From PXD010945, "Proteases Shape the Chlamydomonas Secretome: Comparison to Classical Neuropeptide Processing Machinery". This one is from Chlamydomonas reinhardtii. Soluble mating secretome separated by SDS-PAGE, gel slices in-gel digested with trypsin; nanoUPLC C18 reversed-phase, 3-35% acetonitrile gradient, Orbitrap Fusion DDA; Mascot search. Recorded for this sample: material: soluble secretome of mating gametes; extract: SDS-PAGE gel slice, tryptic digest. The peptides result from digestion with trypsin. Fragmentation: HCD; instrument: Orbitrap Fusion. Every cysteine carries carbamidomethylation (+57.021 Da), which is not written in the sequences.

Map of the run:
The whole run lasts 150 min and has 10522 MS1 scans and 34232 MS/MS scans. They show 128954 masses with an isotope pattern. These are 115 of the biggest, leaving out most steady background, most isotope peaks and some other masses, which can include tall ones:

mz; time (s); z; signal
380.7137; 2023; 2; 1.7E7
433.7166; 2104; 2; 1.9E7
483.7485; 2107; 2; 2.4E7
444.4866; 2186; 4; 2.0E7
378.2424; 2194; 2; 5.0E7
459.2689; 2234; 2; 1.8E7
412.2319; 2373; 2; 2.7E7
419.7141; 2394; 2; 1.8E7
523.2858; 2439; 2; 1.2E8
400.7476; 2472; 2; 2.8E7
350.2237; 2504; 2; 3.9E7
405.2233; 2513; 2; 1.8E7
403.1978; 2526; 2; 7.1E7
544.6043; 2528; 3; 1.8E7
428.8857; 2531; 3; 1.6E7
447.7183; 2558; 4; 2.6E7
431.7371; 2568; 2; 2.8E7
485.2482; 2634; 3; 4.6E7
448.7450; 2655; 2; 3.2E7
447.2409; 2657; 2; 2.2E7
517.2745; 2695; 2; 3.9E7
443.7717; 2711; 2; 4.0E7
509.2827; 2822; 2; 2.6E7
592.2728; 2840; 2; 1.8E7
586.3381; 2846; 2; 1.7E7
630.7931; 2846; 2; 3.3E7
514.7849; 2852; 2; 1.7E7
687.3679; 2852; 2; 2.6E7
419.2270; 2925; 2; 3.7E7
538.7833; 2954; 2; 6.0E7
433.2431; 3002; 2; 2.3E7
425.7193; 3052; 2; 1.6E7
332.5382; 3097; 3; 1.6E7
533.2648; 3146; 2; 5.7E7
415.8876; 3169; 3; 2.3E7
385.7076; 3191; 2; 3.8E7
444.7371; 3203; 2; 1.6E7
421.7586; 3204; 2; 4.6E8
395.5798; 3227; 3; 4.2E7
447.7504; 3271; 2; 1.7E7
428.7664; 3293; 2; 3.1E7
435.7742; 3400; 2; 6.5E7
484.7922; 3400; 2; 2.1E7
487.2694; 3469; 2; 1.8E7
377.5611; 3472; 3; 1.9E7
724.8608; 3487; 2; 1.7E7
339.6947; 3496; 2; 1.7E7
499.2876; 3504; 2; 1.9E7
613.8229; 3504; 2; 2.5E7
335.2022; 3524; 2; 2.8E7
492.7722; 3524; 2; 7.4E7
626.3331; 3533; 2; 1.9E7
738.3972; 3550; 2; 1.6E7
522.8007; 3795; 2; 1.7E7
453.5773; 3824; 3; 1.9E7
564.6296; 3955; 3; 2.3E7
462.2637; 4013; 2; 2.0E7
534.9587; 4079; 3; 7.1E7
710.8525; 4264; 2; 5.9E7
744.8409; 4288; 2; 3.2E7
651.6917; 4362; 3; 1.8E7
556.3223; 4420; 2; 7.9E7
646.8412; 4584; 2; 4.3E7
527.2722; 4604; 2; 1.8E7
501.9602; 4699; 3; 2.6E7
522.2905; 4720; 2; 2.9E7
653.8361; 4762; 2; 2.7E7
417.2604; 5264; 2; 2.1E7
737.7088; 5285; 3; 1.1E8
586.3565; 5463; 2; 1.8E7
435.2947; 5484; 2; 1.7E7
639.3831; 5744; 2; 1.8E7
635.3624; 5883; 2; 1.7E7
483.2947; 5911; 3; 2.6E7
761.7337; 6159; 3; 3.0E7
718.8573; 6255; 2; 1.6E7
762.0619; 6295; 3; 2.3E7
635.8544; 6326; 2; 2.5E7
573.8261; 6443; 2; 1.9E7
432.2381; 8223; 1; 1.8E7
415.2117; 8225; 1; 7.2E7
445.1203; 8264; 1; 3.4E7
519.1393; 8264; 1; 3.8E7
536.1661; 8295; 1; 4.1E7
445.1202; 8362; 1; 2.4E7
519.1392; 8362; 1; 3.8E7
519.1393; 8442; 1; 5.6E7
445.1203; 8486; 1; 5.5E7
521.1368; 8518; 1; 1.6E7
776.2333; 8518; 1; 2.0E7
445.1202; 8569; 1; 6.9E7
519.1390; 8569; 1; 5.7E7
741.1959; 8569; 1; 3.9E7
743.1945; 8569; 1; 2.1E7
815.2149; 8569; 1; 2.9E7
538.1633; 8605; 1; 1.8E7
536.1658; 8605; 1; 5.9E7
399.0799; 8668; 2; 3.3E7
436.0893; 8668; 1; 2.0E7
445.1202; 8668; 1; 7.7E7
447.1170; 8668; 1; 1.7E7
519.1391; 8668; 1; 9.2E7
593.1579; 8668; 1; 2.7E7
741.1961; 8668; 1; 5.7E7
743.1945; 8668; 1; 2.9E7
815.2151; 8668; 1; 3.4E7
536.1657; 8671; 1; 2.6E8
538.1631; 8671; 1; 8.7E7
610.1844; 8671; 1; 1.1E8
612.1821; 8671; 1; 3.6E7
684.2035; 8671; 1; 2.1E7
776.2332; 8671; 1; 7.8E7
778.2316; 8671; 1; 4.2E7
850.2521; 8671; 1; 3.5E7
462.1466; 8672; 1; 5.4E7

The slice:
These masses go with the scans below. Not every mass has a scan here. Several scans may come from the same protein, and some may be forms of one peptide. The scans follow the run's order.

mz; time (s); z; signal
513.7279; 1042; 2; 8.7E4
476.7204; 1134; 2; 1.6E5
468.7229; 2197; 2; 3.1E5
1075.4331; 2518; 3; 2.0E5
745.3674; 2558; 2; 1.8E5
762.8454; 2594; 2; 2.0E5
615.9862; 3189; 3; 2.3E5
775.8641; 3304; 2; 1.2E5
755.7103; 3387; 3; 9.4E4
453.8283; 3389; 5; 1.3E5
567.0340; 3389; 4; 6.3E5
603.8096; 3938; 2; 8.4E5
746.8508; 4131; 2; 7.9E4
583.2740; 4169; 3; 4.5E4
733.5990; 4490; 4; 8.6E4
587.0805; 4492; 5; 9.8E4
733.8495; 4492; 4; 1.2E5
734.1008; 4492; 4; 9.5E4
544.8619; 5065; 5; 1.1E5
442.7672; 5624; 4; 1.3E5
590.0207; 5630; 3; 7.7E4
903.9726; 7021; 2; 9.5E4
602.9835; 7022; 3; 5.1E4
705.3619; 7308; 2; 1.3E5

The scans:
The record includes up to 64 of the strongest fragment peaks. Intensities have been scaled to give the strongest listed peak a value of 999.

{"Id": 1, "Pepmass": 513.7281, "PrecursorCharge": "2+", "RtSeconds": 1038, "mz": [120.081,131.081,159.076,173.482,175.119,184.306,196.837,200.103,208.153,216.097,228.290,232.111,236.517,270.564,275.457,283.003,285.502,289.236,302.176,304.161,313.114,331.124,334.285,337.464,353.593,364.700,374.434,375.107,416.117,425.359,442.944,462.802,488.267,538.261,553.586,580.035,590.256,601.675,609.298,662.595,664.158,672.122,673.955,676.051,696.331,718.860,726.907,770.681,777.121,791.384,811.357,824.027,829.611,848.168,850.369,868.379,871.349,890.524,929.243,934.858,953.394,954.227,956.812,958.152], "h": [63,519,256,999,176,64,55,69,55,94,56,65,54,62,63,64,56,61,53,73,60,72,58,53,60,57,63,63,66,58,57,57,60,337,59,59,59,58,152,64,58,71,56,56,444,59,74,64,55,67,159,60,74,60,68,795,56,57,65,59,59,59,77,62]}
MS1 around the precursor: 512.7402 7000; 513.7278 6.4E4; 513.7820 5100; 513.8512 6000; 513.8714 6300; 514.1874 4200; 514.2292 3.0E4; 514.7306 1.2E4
Call: SAGDSAAYER
Confidence: 99%
Source protein: acetyl-CoA C-acyltransferase (CHLRE_17g723650v5, A8J6J6)
What each peak is: a2 (131.081), b2 (159.076), y1 (175.119), b3 (216.097), y2 (304.161), b4-H2O (313.114), b4 (331.124), y4 (538.261), y5 (609.298), y6 (696.331), y7 (811.357), y8-H2O (850.369), y8 (868.379)

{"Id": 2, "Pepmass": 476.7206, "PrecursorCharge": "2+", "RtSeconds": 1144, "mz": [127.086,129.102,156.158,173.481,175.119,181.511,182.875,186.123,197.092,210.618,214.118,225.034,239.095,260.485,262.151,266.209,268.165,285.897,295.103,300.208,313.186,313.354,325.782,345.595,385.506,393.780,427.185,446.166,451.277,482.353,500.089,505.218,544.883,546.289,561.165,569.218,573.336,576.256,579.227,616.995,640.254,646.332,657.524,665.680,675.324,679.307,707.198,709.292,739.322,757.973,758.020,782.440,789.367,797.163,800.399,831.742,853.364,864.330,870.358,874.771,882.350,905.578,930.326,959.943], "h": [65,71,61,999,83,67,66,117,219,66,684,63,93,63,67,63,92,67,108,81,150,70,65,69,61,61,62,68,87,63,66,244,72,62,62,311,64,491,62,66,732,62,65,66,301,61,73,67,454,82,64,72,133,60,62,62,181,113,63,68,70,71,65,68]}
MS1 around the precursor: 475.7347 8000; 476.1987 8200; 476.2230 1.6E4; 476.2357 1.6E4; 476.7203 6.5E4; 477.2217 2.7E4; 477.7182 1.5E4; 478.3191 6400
Call: VNVACM[+15.9949]SR
Confidence: 99%
Source protein: PPM-type phosphatase domain-containing protein (CHLRE_01g030200v5, A8HQG8)
What each peak is: y1 (175.119), a2 (186.123), b2-NH3 (197.092), b2 (214.118), y2 (262.151), b3 (313.186), y7^2 (427.185), y4-CH4SO (505.218), y4 (569.218), y5-CH4SO (576.256), y5 (640.254), y6-CH4SO (675.324), y6 (739.322), y7-CH4SO (789.367), y7 (853.364)

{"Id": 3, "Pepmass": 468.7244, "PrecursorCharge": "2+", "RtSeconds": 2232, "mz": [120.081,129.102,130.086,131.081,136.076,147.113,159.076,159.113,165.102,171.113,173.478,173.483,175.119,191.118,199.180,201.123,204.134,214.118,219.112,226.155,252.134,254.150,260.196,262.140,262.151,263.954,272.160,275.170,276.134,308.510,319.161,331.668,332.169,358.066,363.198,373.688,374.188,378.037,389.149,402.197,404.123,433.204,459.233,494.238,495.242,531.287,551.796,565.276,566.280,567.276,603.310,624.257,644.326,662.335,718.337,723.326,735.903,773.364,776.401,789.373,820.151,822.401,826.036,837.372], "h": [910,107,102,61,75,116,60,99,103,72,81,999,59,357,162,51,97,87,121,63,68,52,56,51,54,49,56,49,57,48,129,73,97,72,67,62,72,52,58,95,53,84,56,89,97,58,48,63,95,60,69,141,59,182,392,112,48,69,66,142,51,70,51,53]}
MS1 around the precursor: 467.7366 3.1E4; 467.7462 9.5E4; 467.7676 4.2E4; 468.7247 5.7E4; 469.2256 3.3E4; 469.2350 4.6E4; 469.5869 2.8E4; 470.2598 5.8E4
Compared with scan 2, the neutral mass is about 15.99 Da lighter. The peaks in common include that scan's b2, y1 and y2. Shifted by that mass: that scan's y5 to 624.257, y6 to 723.326, y7 to 837.372.
Call: VNVACMSR
Confidence: 90%
Source protein: PPM-type phosphatase domain-containing protein (CHLRE_01g030200v5, A8HQG8)
What each peak is: y1 (175.119), b2 (214.118), y2 (262.151), y5 (624.257), y6 (723.326), y7 (837.372)
Likely co-fragmented peptide: IGTPAMTSR/2 at m/z 467.24, with b2 (171.113), b3 (272.160), y3 (363.198), y4 (494.238), y5 (565.276)

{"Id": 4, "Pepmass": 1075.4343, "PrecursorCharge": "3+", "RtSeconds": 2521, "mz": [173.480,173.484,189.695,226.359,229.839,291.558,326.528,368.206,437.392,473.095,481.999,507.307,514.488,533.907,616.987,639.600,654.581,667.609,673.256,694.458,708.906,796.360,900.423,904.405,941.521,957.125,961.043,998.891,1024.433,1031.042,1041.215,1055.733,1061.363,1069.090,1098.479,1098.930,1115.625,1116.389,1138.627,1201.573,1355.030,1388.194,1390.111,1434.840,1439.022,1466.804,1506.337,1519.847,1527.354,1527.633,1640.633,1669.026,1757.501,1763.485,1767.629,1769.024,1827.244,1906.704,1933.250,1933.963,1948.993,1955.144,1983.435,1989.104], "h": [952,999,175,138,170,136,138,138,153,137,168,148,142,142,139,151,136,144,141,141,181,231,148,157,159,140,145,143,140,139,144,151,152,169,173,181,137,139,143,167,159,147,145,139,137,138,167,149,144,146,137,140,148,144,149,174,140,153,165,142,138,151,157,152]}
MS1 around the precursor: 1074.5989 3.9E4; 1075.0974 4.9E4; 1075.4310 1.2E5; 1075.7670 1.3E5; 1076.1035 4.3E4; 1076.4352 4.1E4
Call: no confident match

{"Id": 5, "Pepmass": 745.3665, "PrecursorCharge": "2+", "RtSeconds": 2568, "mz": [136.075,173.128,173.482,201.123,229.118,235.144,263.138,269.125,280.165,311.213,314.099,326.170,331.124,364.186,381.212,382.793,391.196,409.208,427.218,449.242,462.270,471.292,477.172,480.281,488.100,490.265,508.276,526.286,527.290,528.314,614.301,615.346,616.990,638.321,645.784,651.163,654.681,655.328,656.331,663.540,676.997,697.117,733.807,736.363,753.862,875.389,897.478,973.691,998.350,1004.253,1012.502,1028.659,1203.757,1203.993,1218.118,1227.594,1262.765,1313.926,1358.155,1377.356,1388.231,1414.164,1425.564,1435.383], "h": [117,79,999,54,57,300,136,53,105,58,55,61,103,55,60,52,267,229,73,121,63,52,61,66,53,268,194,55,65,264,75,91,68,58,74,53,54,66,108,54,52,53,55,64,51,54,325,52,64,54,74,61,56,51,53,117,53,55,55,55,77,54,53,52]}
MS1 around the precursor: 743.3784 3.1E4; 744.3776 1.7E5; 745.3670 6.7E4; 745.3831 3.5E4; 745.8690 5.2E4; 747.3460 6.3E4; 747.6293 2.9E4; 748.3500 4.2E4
Call: YVTNDPNASPGNLK
Confidence: 80%
Runners-up: other [20%]
Source protein: PPM-type phosphatase domain-containing protein (CHLRE_01g030200v5, A8HQG8), if the peptide is right
What each peak is: immonium Y (136.075), a2 (235.144), b2 (263.138), internal-PGN (269.125), internal-TND (331.124), b3 (364.186), y9^2 (449.242), y5 (528.314), y12^2 (614.301), y6 (615.346), y13-NH3^2 (655.328), prec-H2O^2 (736.363), b8 (875.389), y9 (897.478), y10 (1012.502), y12 (1227.594)

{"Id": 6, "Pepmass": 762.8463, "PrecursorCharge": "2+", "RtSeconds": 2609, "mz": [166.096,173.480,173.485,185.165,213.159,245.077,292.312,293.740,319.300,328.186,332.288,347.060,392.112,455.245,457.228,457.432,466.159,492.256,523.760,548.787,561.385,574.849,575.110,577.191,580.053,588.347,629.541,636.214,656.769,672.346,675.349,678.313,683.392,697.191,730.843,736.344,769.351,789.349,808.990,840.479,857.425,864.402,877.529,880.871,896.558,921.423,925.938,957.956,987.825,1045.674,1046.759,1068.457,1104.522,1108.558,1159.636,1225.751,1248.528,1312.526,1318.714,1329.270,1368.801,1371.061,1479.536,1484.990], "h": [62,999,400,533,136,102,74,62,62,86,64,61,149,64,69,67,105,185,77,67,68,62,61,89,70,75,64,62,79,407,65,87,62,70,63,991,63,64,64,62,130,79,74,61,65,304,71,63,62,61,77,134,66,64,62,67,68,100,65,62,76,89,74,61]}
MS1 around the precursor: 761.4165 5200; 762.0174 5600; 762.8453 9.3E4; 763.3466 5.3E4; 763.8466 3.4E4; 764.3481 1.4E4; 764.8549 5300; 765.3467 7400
Call: LVDEM[+15.9949]GQPM[+15.9949]GPYR
Confidence: 99%
Source protein: PPM-type phosphatase domain-containing protein (CHLRE_01g030200v5, A8HQG8)
What each peak is: a2 (185.165), b2 (213.159), b3 (328.186), internal-DEM[+15.9949] (392.112), b4 (457.228), y4 (492.256), y11^2 (656.769), y6-CH4SO (672.346), prec-CH4SO^2 (730.843), y6 (736.344), b7 (789.349), y8-CH4SO (857.425), y7 (864.402), y8 (921.423), y9 (1068.457), y11-CH4SO (1248.528), y11 (1312.526)

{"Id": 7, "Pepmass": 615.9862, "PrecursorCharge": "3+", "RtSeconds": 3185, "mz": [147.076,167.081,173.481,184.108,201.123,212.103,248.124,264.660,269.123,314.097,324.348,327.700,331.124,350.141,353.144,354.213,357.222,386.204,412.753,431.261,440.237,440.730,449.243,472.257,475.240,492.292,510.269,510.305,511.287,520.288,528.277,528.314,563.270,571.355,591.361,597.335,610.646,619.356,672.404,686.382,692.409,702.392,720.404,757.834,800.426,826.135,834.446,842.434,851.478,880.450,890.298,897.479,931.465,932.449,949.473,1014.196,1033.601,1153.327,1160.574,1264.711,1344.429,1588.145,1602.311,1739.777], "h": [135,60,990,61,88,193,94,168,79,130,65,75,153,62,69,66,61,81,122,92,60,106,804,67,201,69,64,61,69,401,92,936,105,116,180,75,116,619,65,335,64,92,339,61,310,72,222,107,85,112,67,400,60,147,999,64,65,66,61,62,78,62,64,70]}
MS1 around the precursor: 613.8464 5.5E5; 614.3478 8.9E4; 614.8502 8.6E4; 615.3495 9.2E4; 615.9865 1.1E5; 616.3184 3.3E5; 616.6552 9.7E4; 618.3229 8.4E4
Call: RLSYVTNDPNASPGNLK
Confidence: 99%
Source protein: PPM-type phosphatase domain-containing protein (CHLRE_01g030200v5, A8HQG8)
What each peak is: internal-PN-CO (184.108), internal-LS (201.123), internal-PN (212.103), y5^2 (264.660), internal-PGN (269.123), internal-TND (331.124), b3 (357.222), y4 (431.261), y9-H2O^2 (440.237), y9-NH3^2 (440.730), y9^2 (449.243), b8^2 (475.240), a4 (492.292), y5-NH3 (511.287), b4 (520.288), y5 (528.314), a5 (591.361), y6-H2O (597.335), b5 (619.356), y7 (686.382), a6 (692.409), b6-H2O (702.392), b6 (720.404), y8 (800.426), b7 (834.446), y9-NH3 (880.450), y9 (897.479), b8-H2O (931.465), b8-NH3 (932.449), b8 (949.473), b10 (1160.574)

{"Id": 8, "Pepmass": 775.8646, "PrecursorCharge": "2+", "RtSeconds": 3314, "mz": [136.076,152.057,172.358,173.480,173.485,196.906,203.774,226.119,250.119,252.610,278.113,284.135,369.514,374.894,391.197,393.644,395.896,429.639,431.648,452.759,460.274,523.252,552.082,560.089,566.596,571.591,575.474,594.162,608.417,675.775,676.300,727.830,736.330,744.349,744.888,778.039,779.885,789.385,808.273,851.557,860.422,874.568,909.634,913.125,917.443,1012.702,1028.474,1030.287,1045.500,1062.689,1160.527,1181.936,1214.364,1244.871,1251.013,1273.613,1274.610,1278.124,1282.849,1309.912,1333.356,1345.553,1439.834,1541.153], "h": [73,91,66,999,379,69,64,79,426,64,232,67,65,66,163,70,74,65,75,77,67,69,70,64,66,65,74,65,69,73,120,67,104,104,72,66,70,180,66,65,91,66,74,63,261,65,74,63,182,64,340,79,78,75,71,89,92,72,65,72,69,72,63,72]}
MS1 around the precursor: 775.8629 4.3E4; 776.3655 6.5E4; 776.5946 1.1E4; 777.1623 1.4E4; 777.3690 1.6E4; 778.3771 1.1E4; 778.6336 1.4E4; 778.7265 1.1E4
Call: NYLDQGALNNESGR
Confidence: 99%
Source protein: ATP-dependent Clp protease proteolytic subunit (clpP, P42380)
What each peak is: immonium Y (136.076), a2 (250.119), b2 (278.113), b3 (391.197), y10^2 (523.252), y6 (676.300), y7 (789.385), y8 (860.422), y9 (917.443), y10-NH3 (1028.474), y10 (1045.500), y11 (1160.527), y12 (1273.613), y12 iso1 (1274.610)

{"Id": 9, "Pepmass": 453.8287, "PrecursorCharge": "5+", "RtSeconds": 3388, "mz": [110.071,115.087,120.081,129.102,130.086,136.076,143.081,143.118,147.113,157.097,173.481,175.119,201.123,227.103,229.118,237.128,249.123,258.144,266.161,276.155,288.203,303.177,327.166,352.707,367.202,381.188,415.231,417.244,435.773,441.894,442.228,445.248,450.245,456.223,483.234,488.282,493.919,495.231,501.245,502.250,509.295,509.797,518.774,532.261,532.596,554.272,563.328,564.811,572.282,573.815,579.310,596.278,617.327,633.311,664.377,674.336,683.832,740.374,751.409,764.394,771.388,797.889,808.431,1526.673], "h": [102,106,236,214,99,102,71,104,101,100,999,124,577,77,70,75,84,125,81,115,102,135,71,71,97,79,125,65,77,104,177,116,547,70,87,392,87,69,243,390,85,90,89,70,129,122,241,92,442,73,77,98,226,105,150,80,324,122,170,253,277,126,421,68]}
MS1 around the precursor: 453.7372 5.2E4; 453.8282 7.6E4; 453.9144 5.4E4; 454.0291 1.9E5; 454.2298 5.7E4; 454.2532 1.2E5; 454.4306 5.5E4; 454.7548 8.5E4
Call: KGWEAVDLTNDHKPTAPEEK
Confidence: 99%
Source protein: PPM-type phosphatase domain-containing protein (CHLRE_01g030200v5, A8HQG8)
What each peak is: immonium H (110.071), y1-H2O (129.102), y1-NH3 (130.086), y1 (147.113), y2-H2O (258.144), y2 (276.155), internal-DHK (381.188), y8^2 (450.245), b4-H2O (483.234), y13^3 (493.919), internal-NDHK (495.231), b4 (501.245), y4 (502.250), y9^2 (518.774), y14^3 (532.261), y14^3 iso1 (532.596), b5-H2O (554.272), b5 (572.282), y11^2 (633.311), y6 (674.336), y13^2 (740.374), y7 (771.388), y14^2 (797.889)
Likely co-fragmented peptide: VGSTIFGAR/2 at m/z 454.25, with b2 (157.097), y1 (175.119), y3 (303.177), y5 (563.328), y6 (664.377), y7 (751.409), y8 (808.431)

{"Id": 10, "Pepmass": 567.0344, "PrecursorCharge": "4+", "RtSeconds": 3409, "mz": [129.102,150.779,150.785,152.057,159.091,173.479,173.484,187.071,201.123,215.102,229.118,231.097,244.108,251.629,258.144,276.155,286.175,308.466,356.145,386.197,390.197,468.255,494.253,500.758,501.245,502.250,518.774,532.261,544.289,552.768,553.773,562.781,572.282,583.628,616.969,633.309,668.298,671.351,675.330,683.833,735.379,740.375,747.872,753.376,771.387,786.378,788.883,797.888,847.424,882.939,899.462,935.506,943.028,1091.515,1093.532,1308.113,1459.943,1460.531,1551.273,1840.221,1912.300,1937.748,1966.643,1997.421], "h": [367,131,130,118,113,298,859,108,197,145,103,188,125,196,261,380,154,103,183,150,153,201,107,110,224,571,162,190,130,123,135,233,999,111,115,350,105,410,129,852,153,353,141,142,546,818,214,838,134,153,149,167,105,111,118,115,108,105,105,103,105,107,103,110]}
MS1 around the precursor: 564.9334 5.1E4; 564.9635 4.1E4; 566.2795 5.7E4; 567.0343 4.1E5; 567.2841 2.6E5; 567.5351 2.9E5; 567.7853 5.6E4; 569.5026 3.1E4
Same neutral mass as scan 9, at another charge and at about the same time. Shared peaks include that scan's y2, y4, y7, y9^2, y11^2, y13^2, y14^2 and y14^3.
Call: KGWEAVDLTNDHKPTAPEEK
Confidence: 99%
Source protein: PPM-type phosphatase domain-containing protein (CHLRE_01g030200v5, A8HQG8)
What each peak is: y1-H2O (129.102), immonium W (159.091), internal-DL-CO (201.123), internal-VD (215.102), internal-DL (229.118), internal-GW (244.108), y4^2 (251.629), y2-H2O (258.144), y2 (276.155), internal-PEE (356.145), y7^2 (386.197), b9^2 (500.758), b4 (501.245), y4 (502.250), y9^2 (518.774), y14^3 (532.261), a5 (544.289), prec-NH3^4 (562.781), b5 (572.282), y11^2 (633.309), b6 (671.351), y13^2 (740.375), b13^2 (747.872), y7-H2O (753.376), y7 (771.387), b7 (786.378), y14-H2O^2 (788.883), y14^2 (797.888), y15^2 (847.424), y16^2 (882.939), b8 (899.462)

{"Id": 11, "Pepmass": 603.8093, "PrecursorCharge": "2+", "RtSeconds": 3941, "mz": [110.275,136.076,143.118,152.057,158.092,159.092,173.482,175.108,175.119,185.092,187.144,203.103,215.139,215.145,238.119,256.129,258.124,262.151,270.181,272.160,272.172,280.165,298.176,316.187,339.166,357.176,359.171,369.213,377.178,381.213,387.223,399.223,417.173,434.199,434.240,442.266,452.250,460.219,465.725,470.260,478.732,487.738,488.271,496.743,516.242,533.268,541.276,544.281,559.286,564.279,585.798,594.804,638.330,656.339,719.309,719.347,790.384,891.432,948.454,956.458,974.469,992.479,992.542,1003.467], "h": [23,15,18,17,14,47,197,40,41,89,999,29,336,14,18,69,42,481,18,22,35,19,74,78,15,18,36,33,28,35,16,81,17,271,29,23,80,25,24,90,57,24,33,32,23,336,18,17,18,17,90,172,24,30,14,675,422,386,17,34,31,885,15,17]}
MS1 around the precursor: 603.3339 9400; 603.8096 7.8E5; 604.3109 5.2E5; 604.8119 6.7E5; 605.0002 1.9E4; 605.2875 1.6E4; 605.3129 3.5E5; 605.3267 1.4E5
Call: TLTTAWVGDSR
Confidence: 99%
Source protein: PPM-type phosphatase domain-containing protein (CHLRE_01g030200v5, A8HQG8)
What each peak is: y1-NH3 (158.092), immonium W (159.092), internal-TT-CO (175.108), y1 (175.119), internal-TT-H2O (185.092), a2 (187.144), internal-TT (203.103), b2 (215.139), internal-AW (258.124), y2 (262.151), b3-H2O (298.176), b3 (316.187), y3-H2O (359.171), y3 (377.178), internal-LTTA (387.223), b4-H2O (399.223), y4-NH3 (417.173), y4 (434.199), internal-TTAW (460.219), b5-H2O (470.260), y9-H2O^2 (487.738), b5 (488.271), y9^2 (496.743), y5-NH3 (516.242), y5 (533.268), y10-H2O^2 (544.281), prec-H2O^2 (594.804), b6-H2O (656.339), y6 (719.347), y7 (790.384), y8 (891.432), y9-H2O (974.469), y9 (992.479)

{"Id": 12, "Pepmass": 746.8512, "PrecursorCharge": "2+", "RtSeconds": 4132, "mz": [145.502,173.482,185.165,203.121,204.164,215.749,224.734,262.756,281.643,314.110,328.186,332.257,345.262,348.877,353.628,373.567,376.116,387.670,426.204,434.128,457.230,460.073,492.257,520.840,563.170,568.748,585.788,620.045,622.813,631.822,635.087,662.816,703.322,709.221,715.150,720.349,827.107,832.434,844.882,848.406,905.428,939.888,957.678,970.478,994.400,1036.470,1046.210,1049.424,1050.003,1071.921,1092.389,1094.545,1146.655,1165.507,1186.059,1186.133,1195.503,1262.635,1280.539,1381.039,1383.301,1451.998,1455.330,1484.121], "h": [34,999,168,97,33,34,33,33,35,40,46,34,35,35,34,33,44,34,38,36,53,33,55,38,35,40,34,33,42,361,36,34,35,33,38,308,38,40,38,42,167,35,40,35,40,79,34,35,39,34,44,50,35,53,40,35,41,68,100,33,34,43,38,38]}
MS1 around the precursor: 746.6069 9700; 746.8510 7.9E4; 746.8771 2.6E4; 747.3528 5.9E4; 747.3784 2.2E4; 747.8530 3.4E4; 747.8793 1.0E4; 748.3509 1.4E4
Against scan 6, this peptide measures about 31.99 Da lighter. Recurring here: scan 6's b3, b4 and y4. Shifted by that mass: scan 6's y9 to 1036.470, y11 to 1280.539.
Call: LVDEMGQPMGPYR
Confidence: 99%
Source protein: PPM-type phosphatase domain-containing protein (CHLRE_01g030200v5, A8HQG8)
What each peak is: a2 (185.165), b3 (328.186), internal-DEM (376.116), b4 (457.230), y4 (492.257), y6-NH3 (703.322), y6 (720.349), y7 (848.406), y8 (905.428), y9 (1036.470), y10 (1165.507), y11 (1280.539)

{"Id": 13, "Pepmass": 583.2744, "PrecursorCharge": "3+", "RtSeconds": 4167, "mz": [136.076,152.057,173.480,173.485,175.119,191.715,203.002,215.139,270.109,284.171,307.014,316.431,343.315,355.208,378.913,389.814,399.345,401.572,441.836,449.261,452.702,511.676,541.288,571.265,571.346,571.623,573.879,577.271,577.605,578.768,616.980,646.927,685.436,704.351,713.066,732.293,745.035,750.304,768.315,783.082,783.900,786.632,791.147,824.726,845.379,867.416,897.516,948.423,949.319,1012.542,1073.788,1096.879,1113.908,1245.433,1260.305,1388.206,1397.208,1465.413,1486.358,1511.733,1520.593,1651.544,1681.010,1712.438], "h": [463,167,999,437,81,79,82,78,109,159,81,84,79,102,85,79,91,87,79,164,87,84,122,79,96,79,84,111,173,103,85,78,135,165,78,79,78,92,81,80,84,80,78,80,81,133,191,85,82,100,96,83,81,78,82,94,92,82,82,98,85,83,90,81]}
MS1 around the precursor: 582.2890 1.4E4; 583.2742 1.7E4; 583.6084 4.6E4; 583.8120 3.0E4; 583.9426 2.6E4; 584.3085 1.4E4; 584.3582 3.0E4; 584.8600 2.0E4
Call: EIGHEDSIYYWAHK
Confidence: 90%
Source protein: Deoxyhypusine synthase (CHLRE_01g018950v5, A0A2K3E612)
What each peak is: immonium Y (136.076), a2 (215.139), y2 (284.171), y3 (355.208), y4 (541.288), prec-H2O^3 (577.271), prec-H2O^3 iso1 (577.605), y5 (704.351), b7-H2O (750.304), b7 (768.315), y6 (867.416)
Likely co-fragmented peptide: GPDPDLAAIAAR/2 at m/z 583.81, with y1 (175.119), b3 (270.109), y7 (685.436), y9 (897.516), y10 (1012.542)

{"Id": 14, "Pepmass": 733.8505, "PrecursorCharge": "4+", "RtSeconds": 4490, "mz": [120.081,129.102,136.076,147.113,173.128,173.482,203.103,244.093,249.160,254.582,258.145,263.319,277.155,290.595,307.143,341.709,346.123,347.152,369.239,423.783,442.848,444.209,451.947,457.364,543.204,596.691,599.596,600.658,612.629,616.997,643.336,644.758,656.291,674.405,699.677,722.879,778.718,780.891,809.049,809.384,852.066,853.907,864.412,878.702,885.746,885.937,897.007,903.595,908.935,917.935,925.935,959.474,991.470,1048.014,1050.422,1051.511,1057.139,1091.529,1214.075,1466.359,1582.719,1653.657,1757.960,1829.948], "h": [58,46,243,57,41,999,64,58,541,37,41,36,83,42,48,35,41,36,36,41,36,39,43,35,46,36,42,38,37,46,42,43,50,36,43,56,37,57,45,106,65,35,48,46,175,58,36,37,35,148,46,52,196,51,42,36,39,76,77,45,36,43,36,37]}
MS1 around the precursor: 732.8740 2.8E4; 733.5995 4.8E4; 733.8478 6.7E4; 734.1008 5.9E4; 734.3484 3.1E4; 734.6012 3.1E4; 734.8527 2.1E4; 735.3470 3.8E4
Call: YITEDQSLFGAM[+15.9949]DGHGPHGHLVSGYVK isolated at M+1
Confidence: 90%
Source protein: PPM-type phosphatase domain-containing protein (CHLRE_01g030200v5, A8HQG8)
What each peak is: immonium F (120.081), y1-H2O (129.102), immonium Y (136.076), y1 (147.113), a2 (249.160), b2 (277.155), internal-TED (346.123), internal-DQSL (444.209), y14^2 (722.879), y23^3 (809.049), y23^3 iso1 (809.384), y24^3 (852.066), y16^2 (853.907), y25^3 (885.746), y18-CH4SO^2 (885.937), y18-H2O^2 (908.935), y18^2 (917.935), y19-CH4SO^2 (959.474), y19^2 (991.470), y20^2 (1048.014), y21^2 (1091.529)

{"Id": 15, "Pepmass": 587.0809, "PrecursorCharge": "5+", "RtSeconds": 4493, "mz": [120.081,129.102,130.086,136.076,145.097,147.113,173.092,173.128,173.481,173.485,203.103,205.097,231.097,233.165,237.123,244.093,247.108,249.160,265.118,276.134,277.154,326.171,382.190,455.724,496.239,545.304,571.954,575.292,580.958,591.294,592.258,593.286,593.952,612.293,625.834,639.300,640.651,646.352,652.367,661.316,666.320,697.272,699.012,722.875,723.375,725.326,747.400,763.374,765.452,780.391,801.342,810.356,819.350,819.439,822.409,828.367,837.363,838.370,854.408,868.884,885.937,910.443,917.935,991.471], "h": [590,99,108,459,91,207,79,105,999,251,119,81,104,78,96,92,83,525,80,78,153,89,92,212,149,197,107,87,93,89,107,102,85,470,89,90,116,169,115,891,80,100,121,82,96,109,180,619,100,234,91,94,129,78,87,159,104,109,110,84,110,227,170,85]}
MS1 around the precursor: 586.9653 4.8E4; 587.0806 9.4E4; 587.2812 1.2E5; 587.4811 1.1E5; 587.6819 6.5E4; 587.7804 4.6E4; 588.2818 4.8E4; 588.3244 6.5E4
Call: YITEDQSLFGAM[+15.9949]DGHGPHGHLVSGYVK
Confidence: 90%
Source protein: PPM-type phosphatase domain-containing protein (CHLRE_01g030200v5, A8HQG8)
What each peak is: immonium F (120.081), y1-H2O (129.102), y1-NH3 (130.086), immonium Y (136.076), y1 (147.113), internal-TE-CO (203.103), internal-FG (205.097), internal-TE (231.097), internal-DQ (244.093), a2 (249.160), internal-FGA (276.134), b2 (277.154), y17^3 (593.286), y18^3 (612.293), y12^2 (625.834), y6 (652.367), y19^3 (661.316), y20^3 (699.012), y14^2 (722.875), y14^2 iso1 (723.375), y7 (765.452), y15^2 (780.391), b7-H2O (819.350), b7 (837.363), b7 iso1 (838.370), y18-CH4SO^2 (885.937), y18^2 (917.935), y19^2 (991.471)

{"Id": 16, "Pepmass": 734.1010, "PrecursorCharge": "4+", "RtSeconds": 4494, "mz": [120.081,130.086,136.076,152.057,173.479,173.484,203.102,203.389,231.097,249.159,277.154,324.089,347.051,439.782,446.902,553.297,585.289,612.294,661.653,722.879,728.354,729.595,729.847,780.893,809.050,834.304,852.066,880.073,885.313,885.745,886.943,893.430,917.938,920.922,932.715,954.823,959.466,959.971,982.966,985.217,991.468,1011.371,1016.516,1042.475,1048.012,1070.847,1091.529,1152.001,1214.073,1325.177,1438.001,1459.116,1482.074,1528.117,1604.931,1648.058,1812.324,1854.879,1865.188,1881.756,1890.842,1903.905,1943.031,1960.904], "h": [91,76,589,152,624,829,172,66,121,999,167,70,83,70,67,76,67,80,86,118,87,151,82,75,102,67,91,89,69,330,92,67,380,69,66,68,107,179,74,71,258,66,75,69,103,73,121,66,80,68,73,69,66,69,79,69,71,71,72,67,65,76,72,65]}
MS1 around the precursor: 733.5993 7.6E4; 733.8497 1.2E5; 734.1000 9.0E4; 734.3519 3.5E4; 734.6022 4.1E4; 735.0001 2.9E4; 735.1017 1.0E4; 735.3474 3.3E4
Call: YITEDQSLFGAM[+15.9949]DGHGPHGHLVSGYVK isolated at M+2
Confidence: 90%
Source protein: PPM-type phosphatase domain-containing protein (CHLRE_01g030200v5, A8HQG8)
What each peak is: immonium F (120.081), y1-NH3 (130.086), immonium Y (136.076), internal-TE-CO (203.102), internal-TE (231.097), a2 (249.159), b2 (277.154), y5 (553.297), y18^3 (612.294), y14^2 (722.879), y23^3 (809.050), y24^3 (852.066), y25^3 (885.745), y18^2 (917.938), y19-CH4SO^2 (959.466), y19-CH4SO^2 iso1 (959.971), y19-NH3^2 (982.966), y19^2 (991.468), y20^2 (1048.012), y21^2 (1091.529)

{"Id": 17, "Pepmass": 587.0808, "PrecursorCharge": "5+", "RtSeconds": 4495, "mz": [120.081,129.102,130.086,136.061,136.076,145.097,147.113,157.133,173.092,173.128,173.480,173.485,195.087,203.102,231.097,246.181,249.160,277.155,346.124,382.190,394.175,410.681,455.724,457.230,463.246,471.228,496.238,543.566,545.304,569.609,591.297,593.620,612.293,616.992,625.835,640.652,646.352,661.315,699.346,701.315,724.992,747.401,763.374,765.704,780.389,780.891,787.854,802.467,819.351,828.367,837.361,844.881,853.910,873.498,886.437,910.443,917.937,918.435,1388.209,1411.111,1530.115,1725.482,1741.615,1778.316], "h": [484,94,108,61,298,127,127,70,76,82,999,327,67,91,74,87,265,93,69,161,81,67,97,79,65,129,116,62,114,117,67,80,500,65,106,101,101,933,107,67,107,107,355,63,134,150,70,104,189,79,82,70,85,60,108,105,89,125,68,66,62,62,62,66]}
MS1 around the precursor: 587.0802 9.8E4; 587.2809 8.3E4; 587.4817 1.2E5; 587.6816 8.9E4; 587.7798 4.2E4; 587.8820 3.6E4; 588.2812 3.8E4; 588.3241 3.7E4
Same precursor as scan 15 and at about the same time. Recurring here: that scan's b2, b7, y1, y12^2, y15^2, y18^2, y18^3 and y19^3.
Call: YITEDQSLFGAM[+15.9949]DGHGPHGHLVSGYVK
Confidence: 90%
Source protein: PPM-type phosphatase domain-containing protein (CHLRE_01g030200v5, A8HQG8)
What each peak is: immonium F (120.081), y1-H2O (129.102), y1-NH3 (130.086), immonium Y (136.076), y1 (147.113), internal-GH (195.087), internal-TE-CO (203.102), internal-TE (231.097), y2 (246.181), a2 (249.160), b2 (277.155), internal-TED (346.124), y13^3 (463.246), y16^3 (569.609), y18^3 (612.293), y12^2 (625.835), y19^3 (661.315), y15^2 (780.389), y15^2 iso1 (780.891), b7-H2O (819.351), b7 (837.361), y16^2 (853.910), y18^2 (917.937), y18^2 iso1 (918.435)

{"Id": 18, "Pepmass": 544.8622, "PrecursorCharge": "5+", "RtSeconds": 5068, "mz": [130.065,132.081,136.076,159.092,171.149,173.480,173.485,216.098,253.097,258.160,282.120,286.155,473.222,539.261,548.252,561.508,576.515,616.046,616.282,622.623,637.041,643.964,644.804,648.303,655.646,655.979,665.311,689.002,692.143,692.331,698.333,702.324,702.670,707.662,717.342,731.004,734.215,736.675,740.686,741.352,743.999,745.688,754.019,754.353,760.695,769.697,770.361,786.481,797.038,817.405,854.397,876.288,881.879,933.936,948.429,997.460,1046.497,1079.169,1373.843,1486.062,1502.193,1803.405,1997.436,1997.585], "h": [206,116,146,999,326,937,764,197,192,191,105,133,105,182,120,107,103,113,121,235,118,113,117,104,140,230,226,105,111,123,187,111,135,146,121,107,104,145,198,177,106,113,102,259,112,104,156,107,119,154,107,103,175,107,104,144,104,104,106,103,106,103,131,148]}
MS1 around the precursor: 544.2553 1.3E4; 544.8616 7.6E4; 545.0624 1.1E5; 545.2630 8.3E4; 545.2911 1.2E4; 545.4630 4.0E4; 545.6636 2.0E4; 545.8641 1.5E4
Call: no confident match

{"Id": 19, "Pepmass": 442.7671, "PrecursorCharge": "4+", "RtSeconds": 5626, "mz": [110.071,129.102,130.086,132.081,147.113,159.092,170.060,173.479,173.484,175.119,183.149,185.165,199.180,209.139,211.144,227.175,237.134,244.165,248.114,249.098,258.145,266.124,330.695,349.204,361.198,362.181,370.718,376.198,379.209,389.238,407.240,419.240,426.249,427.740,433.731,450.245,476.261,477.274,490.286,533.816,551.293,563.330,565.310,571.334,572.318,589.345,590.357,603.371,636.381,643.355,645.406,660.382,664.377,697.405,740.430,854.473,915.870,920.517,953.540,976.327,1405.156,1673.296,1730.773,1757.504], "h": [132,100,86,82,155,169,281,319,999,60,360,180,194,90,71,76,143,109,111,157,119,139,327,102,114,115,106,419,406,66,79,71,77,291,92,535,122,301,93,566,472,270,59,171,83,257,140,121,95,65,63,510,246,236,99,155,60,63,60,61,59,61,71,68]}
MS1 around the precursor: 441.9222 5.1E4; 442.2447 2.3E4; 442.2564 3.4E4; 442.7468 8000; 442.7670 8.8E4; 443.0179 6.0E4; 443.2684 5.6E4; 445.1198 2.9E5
Call: QHLPIILVNHLTLEK
Confidence: 99%
Source protein: PPM-type phosphatase domain-containing protein (CHLRE_01g030200v5, A8HQG8)
What each peak is: immonium H (110.071), y1-H2O (129.102), y1-NH3 (130.086), y1 (147.113), y4-NH3^2 (237.134), b2-H2O (248.114), b2-NH3 (249.098), y2-H2O (258.145), b2 (266.124), b3-H2O (361.198), b3-NH3 (362.181), y6^2 (370.718), b3 (379.209), y3 (389.238), y7^2 (427.740), b4 (476.261), y8^2 (477.274), y4 (490.286), y9^2 (533.816), b5-H2O (571.334), b5-NH3 (572.318), b5 (589.345), y10^2 (590.357), y5 (603.371), y6 (740.430), y7 (854.473), y8 (953.540)
Likely co-fragmented peptide: HVGISGLPLGAFR/3 at m/z 441.92, with y1 (175.119), b4 (407.240), y4 (450.245), b6 (551.293), y5 (563.330), y6 (660.382), b7 (664.377)

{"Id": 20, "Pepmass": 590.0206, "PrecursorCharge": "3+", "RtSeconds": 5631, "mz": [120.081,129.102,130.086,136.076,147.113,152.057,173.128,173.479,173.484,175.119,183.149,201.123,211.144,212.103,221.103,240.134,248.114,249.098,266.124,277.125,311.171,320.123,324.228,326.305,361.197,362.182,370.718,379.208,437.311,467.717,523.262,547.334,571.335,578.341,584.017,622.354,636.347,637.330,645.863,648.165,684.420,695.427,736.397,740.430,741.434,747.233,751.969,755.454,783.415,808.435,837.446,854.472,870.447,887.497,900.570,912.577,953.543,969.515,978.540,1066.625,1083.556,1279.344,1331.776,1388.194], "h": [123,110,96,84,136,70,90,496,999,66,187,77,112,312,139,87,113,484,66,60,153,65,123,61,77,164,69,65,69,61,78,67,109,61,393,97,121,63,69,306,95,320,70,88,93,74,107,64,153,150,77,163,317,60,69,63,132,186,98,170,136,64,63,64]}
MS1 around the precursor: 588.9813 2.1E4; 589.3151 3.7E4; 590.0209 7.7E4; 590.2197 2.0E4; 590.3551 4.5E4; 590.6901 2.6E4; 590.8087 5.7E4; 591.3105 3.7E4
The same neutral mass as scan 19, at another charge and at about the same time. Shared peaks include scan 19's b2, b3, y1, y6, y6^2, y7 and y8.
Call: QHLPIILVNHLTLEK
Confidence: 99%
Source protein: PPM-type phosphatase domain-containing protein (CHLRE_01g030200v5, A8HQG8)
What each peak is: y1-H2O (129.102), y1-NH3 (130.086), y1 (147.113), b2-H2O (248.114), b2-NH3 (249.098), b2 (266.124), internal-LPI (324.228), b3-H2O (361.197), b3-NH3 (362.182), y6^2 (370.718), b3 (379.208), internal-LPII (437.311), y14^3 (547.334), b5-H2O (571.335), prec-H2O^3 (584.017), b6-H2O (684.420), y12^2 (695.427), y6 (740.430), y13^2 (751.969), y7-NH3 (837.446), y7 (854.472), y8 (953.543), y9 (1066.625)

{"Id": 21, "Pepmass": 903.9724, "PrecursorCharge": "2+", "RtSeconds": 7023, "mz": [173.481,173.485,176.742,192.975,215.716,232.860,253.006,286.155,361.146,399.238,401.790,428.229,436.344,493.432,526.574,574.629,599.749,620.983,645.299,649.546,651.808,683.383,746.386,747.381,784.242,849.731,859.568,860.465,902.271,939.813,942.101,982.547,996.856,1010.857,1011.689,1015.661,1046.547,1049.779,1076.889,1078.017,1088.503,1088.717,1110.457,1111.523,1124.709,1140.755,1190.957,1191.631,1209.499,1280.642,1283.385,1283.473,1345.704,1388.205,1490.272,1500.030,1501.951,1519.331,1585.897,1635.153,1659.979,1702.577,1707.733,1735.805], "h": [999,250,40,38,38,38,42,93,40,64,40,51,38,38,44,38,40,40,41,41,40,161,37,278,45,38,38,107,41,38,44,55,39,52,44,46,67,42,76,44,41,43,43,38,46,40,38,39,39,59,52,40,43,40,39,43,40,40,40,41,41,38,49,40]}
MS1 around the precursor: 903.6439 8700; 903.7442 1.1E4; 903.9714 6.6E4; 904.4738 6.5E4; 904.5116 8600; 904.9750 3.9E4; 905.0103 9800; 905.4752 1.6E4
Call: VWLQYAWIPGLAM[+15.9949]SR
Confidence: 90%
Source protein: PPM-type phosphatase domain-containing protein (CHLRE_01g030200v5, A8HQG8)
What each peak is: b2 (286.155), b3 (399.238), y7-CH4SO (683.383), y7 (747.381), y8 (860.465), y9-CH4SO (982.547), y9 (1046.547), y11 (1280.642)

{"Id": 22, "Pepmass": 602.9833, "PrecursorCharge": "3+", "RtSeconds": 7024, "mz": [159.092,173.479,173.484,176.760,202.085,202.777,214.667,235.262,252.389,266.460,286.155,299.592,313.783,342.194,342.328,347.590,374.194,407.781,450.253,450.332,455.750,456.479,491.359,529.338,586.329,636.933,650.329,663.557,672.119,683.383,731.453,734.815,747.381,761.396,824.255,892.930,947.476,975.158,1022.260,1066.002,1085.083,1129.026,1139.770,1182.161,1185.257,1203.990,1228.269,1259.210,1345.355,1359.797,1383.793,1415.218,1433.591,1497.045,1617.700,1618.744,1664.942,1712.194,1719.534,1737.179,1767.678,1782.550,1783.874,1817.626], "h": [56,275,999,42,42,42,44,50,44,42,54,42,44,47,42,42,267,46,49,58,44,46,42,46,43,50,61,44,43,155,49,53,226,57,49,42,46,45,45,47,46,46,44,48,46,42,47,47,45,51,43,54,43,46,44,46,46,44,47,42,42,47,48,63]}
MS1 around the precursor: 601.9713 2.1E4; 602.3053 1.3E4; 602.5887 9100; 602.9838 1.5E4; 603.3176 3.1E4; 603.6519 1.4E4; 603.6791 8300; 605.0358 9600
Call: VWLQYAWIPGLAM[+15.9949]SR
Confidence: 90%
Source protein: PPM-type phosphatase domain-containing protein (CHLRE_01g030200v5, A8HQG8)
What each peak is: immonium W (159.092), b2 (286.155), y7-CH4SO^2 (342.194), y7^2 (374.194), y6-CH4SO (586.329), y6 (650.329), y7-CH4SO (683.383), y7 (747.381), b6 (761.396), b7 (947.476)

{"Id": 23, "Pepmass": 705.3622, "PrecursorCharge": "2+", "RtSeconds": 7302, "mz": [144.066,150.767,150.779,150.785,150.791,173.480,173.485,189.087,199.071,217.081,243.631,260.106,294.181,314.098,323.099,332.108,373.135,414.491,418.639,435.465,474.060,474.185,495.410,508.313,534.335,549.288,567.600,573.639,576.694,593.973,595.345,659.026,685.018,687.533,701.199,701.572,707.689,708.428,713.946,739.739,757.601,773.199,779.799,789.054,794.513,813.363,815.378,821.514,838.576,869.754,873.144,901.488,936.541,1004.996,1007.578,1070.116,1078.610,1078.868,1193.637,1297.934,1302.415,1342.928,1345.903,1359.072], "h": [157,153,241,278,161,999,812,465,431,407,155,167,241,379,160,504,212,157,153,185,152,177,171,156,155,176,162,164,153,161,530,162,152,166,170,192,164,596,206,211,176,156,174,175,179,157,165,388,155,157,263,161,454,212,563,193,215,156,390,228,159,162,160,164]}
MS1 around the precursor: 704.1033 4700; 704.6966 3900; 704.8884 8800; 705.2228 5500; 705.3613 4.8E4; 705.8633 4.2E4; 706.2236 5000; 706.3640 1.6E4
Call: DTDAADLLSTLFK
Confidence: 99%
Source protein: acetyl-CoA C-acyltransferase (CHLRE_17g723650v5, A8J6J6)
What each peak is: a2 (189.087), b2-H2O (199.071), b2 (217.081), y2 (294.181), b3-H2O (314.098), b3 (332.108), internal-DAAD (373.135), b5 (474.185), y4 (508.313), y5 (595.345), y6 (708.428), b8 (815.378), y7 (821.514), y8 (936.541), y9 (1007.578), y10 (1078.610), y11 (1193.637)

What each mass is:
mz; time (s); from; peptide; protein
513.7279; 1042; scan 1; SAGDSAAYER; acetyl-CoA C-acyltransferase (A8J6J6)
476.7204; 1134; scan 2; VNVACM[+15.9949]SR; PPM-type phosphatase domain-containing protein (A8HQG8)
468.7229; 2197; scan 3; VNVACMSR; PPM-type phosphatase domain-containing protein (A8HQG8)
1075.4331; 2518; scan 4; unknown; -
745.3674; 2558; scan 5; YVTNDPNASPGNLK (uncertain); PPM-type phosphatase domain-containing protein (A8HQG8), if the peptide is right
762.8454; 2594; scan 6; LVDEM[+15.9949]GQPM[+15.9949]GPYR; PPM-type phosphatase domain-containing protein (A8HQG8)
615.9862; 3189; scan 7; RLSYVTNDPNASPGNLK; PPM-type phosphatase domain-containing protein (A8HQG8)
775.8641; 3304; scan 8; NYLDQGALNNESGR; clpP
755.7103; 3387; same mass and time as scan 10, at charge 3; KGWEAVDLTNDHKPTAPEEK; PPM-type phosphatase domain-containing protein (A8HQG8)
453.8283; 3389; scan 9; KGWEAVDLTNDHKPTAPEEK; PPM-type phosphatase domain-containing protein (A8HQG8)
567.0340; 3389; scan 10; KGWEAVDLTNDHKPTAPEEK; PPM-type phosphatase domain-containing protein (A8HQG8)
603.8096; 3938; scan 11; TLTTAWVGDSR; PPM-type phosphatase domain-containing protein (A8HQG8)
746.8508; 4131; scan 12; LVDEMGQPMGPYR; PPM-type phosphatase domain-containing protein (A8HQG8)
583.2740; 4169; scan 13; EIGHEDSIYYWAHK; Deoxyhypusine synthase (A0A2K3E612)
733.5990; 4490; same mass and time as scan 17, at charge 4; YITEDQSLFGAM[+15.9949]DGHGPHGHLVSGYVK; PPM-type phosphatase domain-containing protein (A8HQG8)
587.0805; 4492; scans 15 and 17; YITEDQSLFGAM[+15.9949]DGHGPHGHLVSGYVK; PPM-type phosphatase domain-containing protein (A8HQG8)
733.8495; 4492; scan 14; YITEDQSLFGAM[+15.9949]DGHGPHGHLVSGYVK isolated at M+1; PPM-type phosphatase domain-containing protein (A8HQG8)
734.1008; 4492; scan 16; YITEDQSLFGAM[+15.9949]DGHGPHGHLVSGYVK isolated at M+2; PPM-type phosphatase domain-containing protein (A8HQG8)
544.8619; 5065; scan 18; unknown; -
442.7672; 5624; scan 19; QHLPIILVNHLTLEK; PPM-type phosphatase domain-containing protein (A8HQG8)
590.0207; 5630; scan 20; QHLPIILVNHLTLEK; PPM-type phosphatase domain-containing protein (A8HQG8)
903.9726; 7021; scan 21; VWLQYAWIPGLAM[+15.9949]SR; PPM-type phosphatase domain-containing protein (A8HQG8)
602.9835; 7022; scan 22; VWLQYAWIPGLAM[+15.9949]SR; PPM-type phosphatase domain-containing protein (A8HQG8)
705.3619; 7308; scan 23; DTDAADLLSTLFK; acetyl-CoA C-acyltransferase (A8J6J6)

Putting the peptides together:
- Scans 1 and 23: 2 peptides of acetyl-CoA C-acyltransferase (CHLRE_17g723650v5, A8J6J6). These scans cover residues 32-41 and 69-81 of its 461 residues.
- Scans 2, 3, 6, 7, 9, 10, 11, 12, 14, 15, 16, 17, 19, 20, 21 and 22: 8 peptides of PPM-type phosphatase domain-containing protein (CHLRE_01g030200v5, A8HQG8). These scans cover residues 92-108, 145-152, 173-214, 254-264, 273-292 and 305-332 of its 424 residues. Scan 5 may belong here too.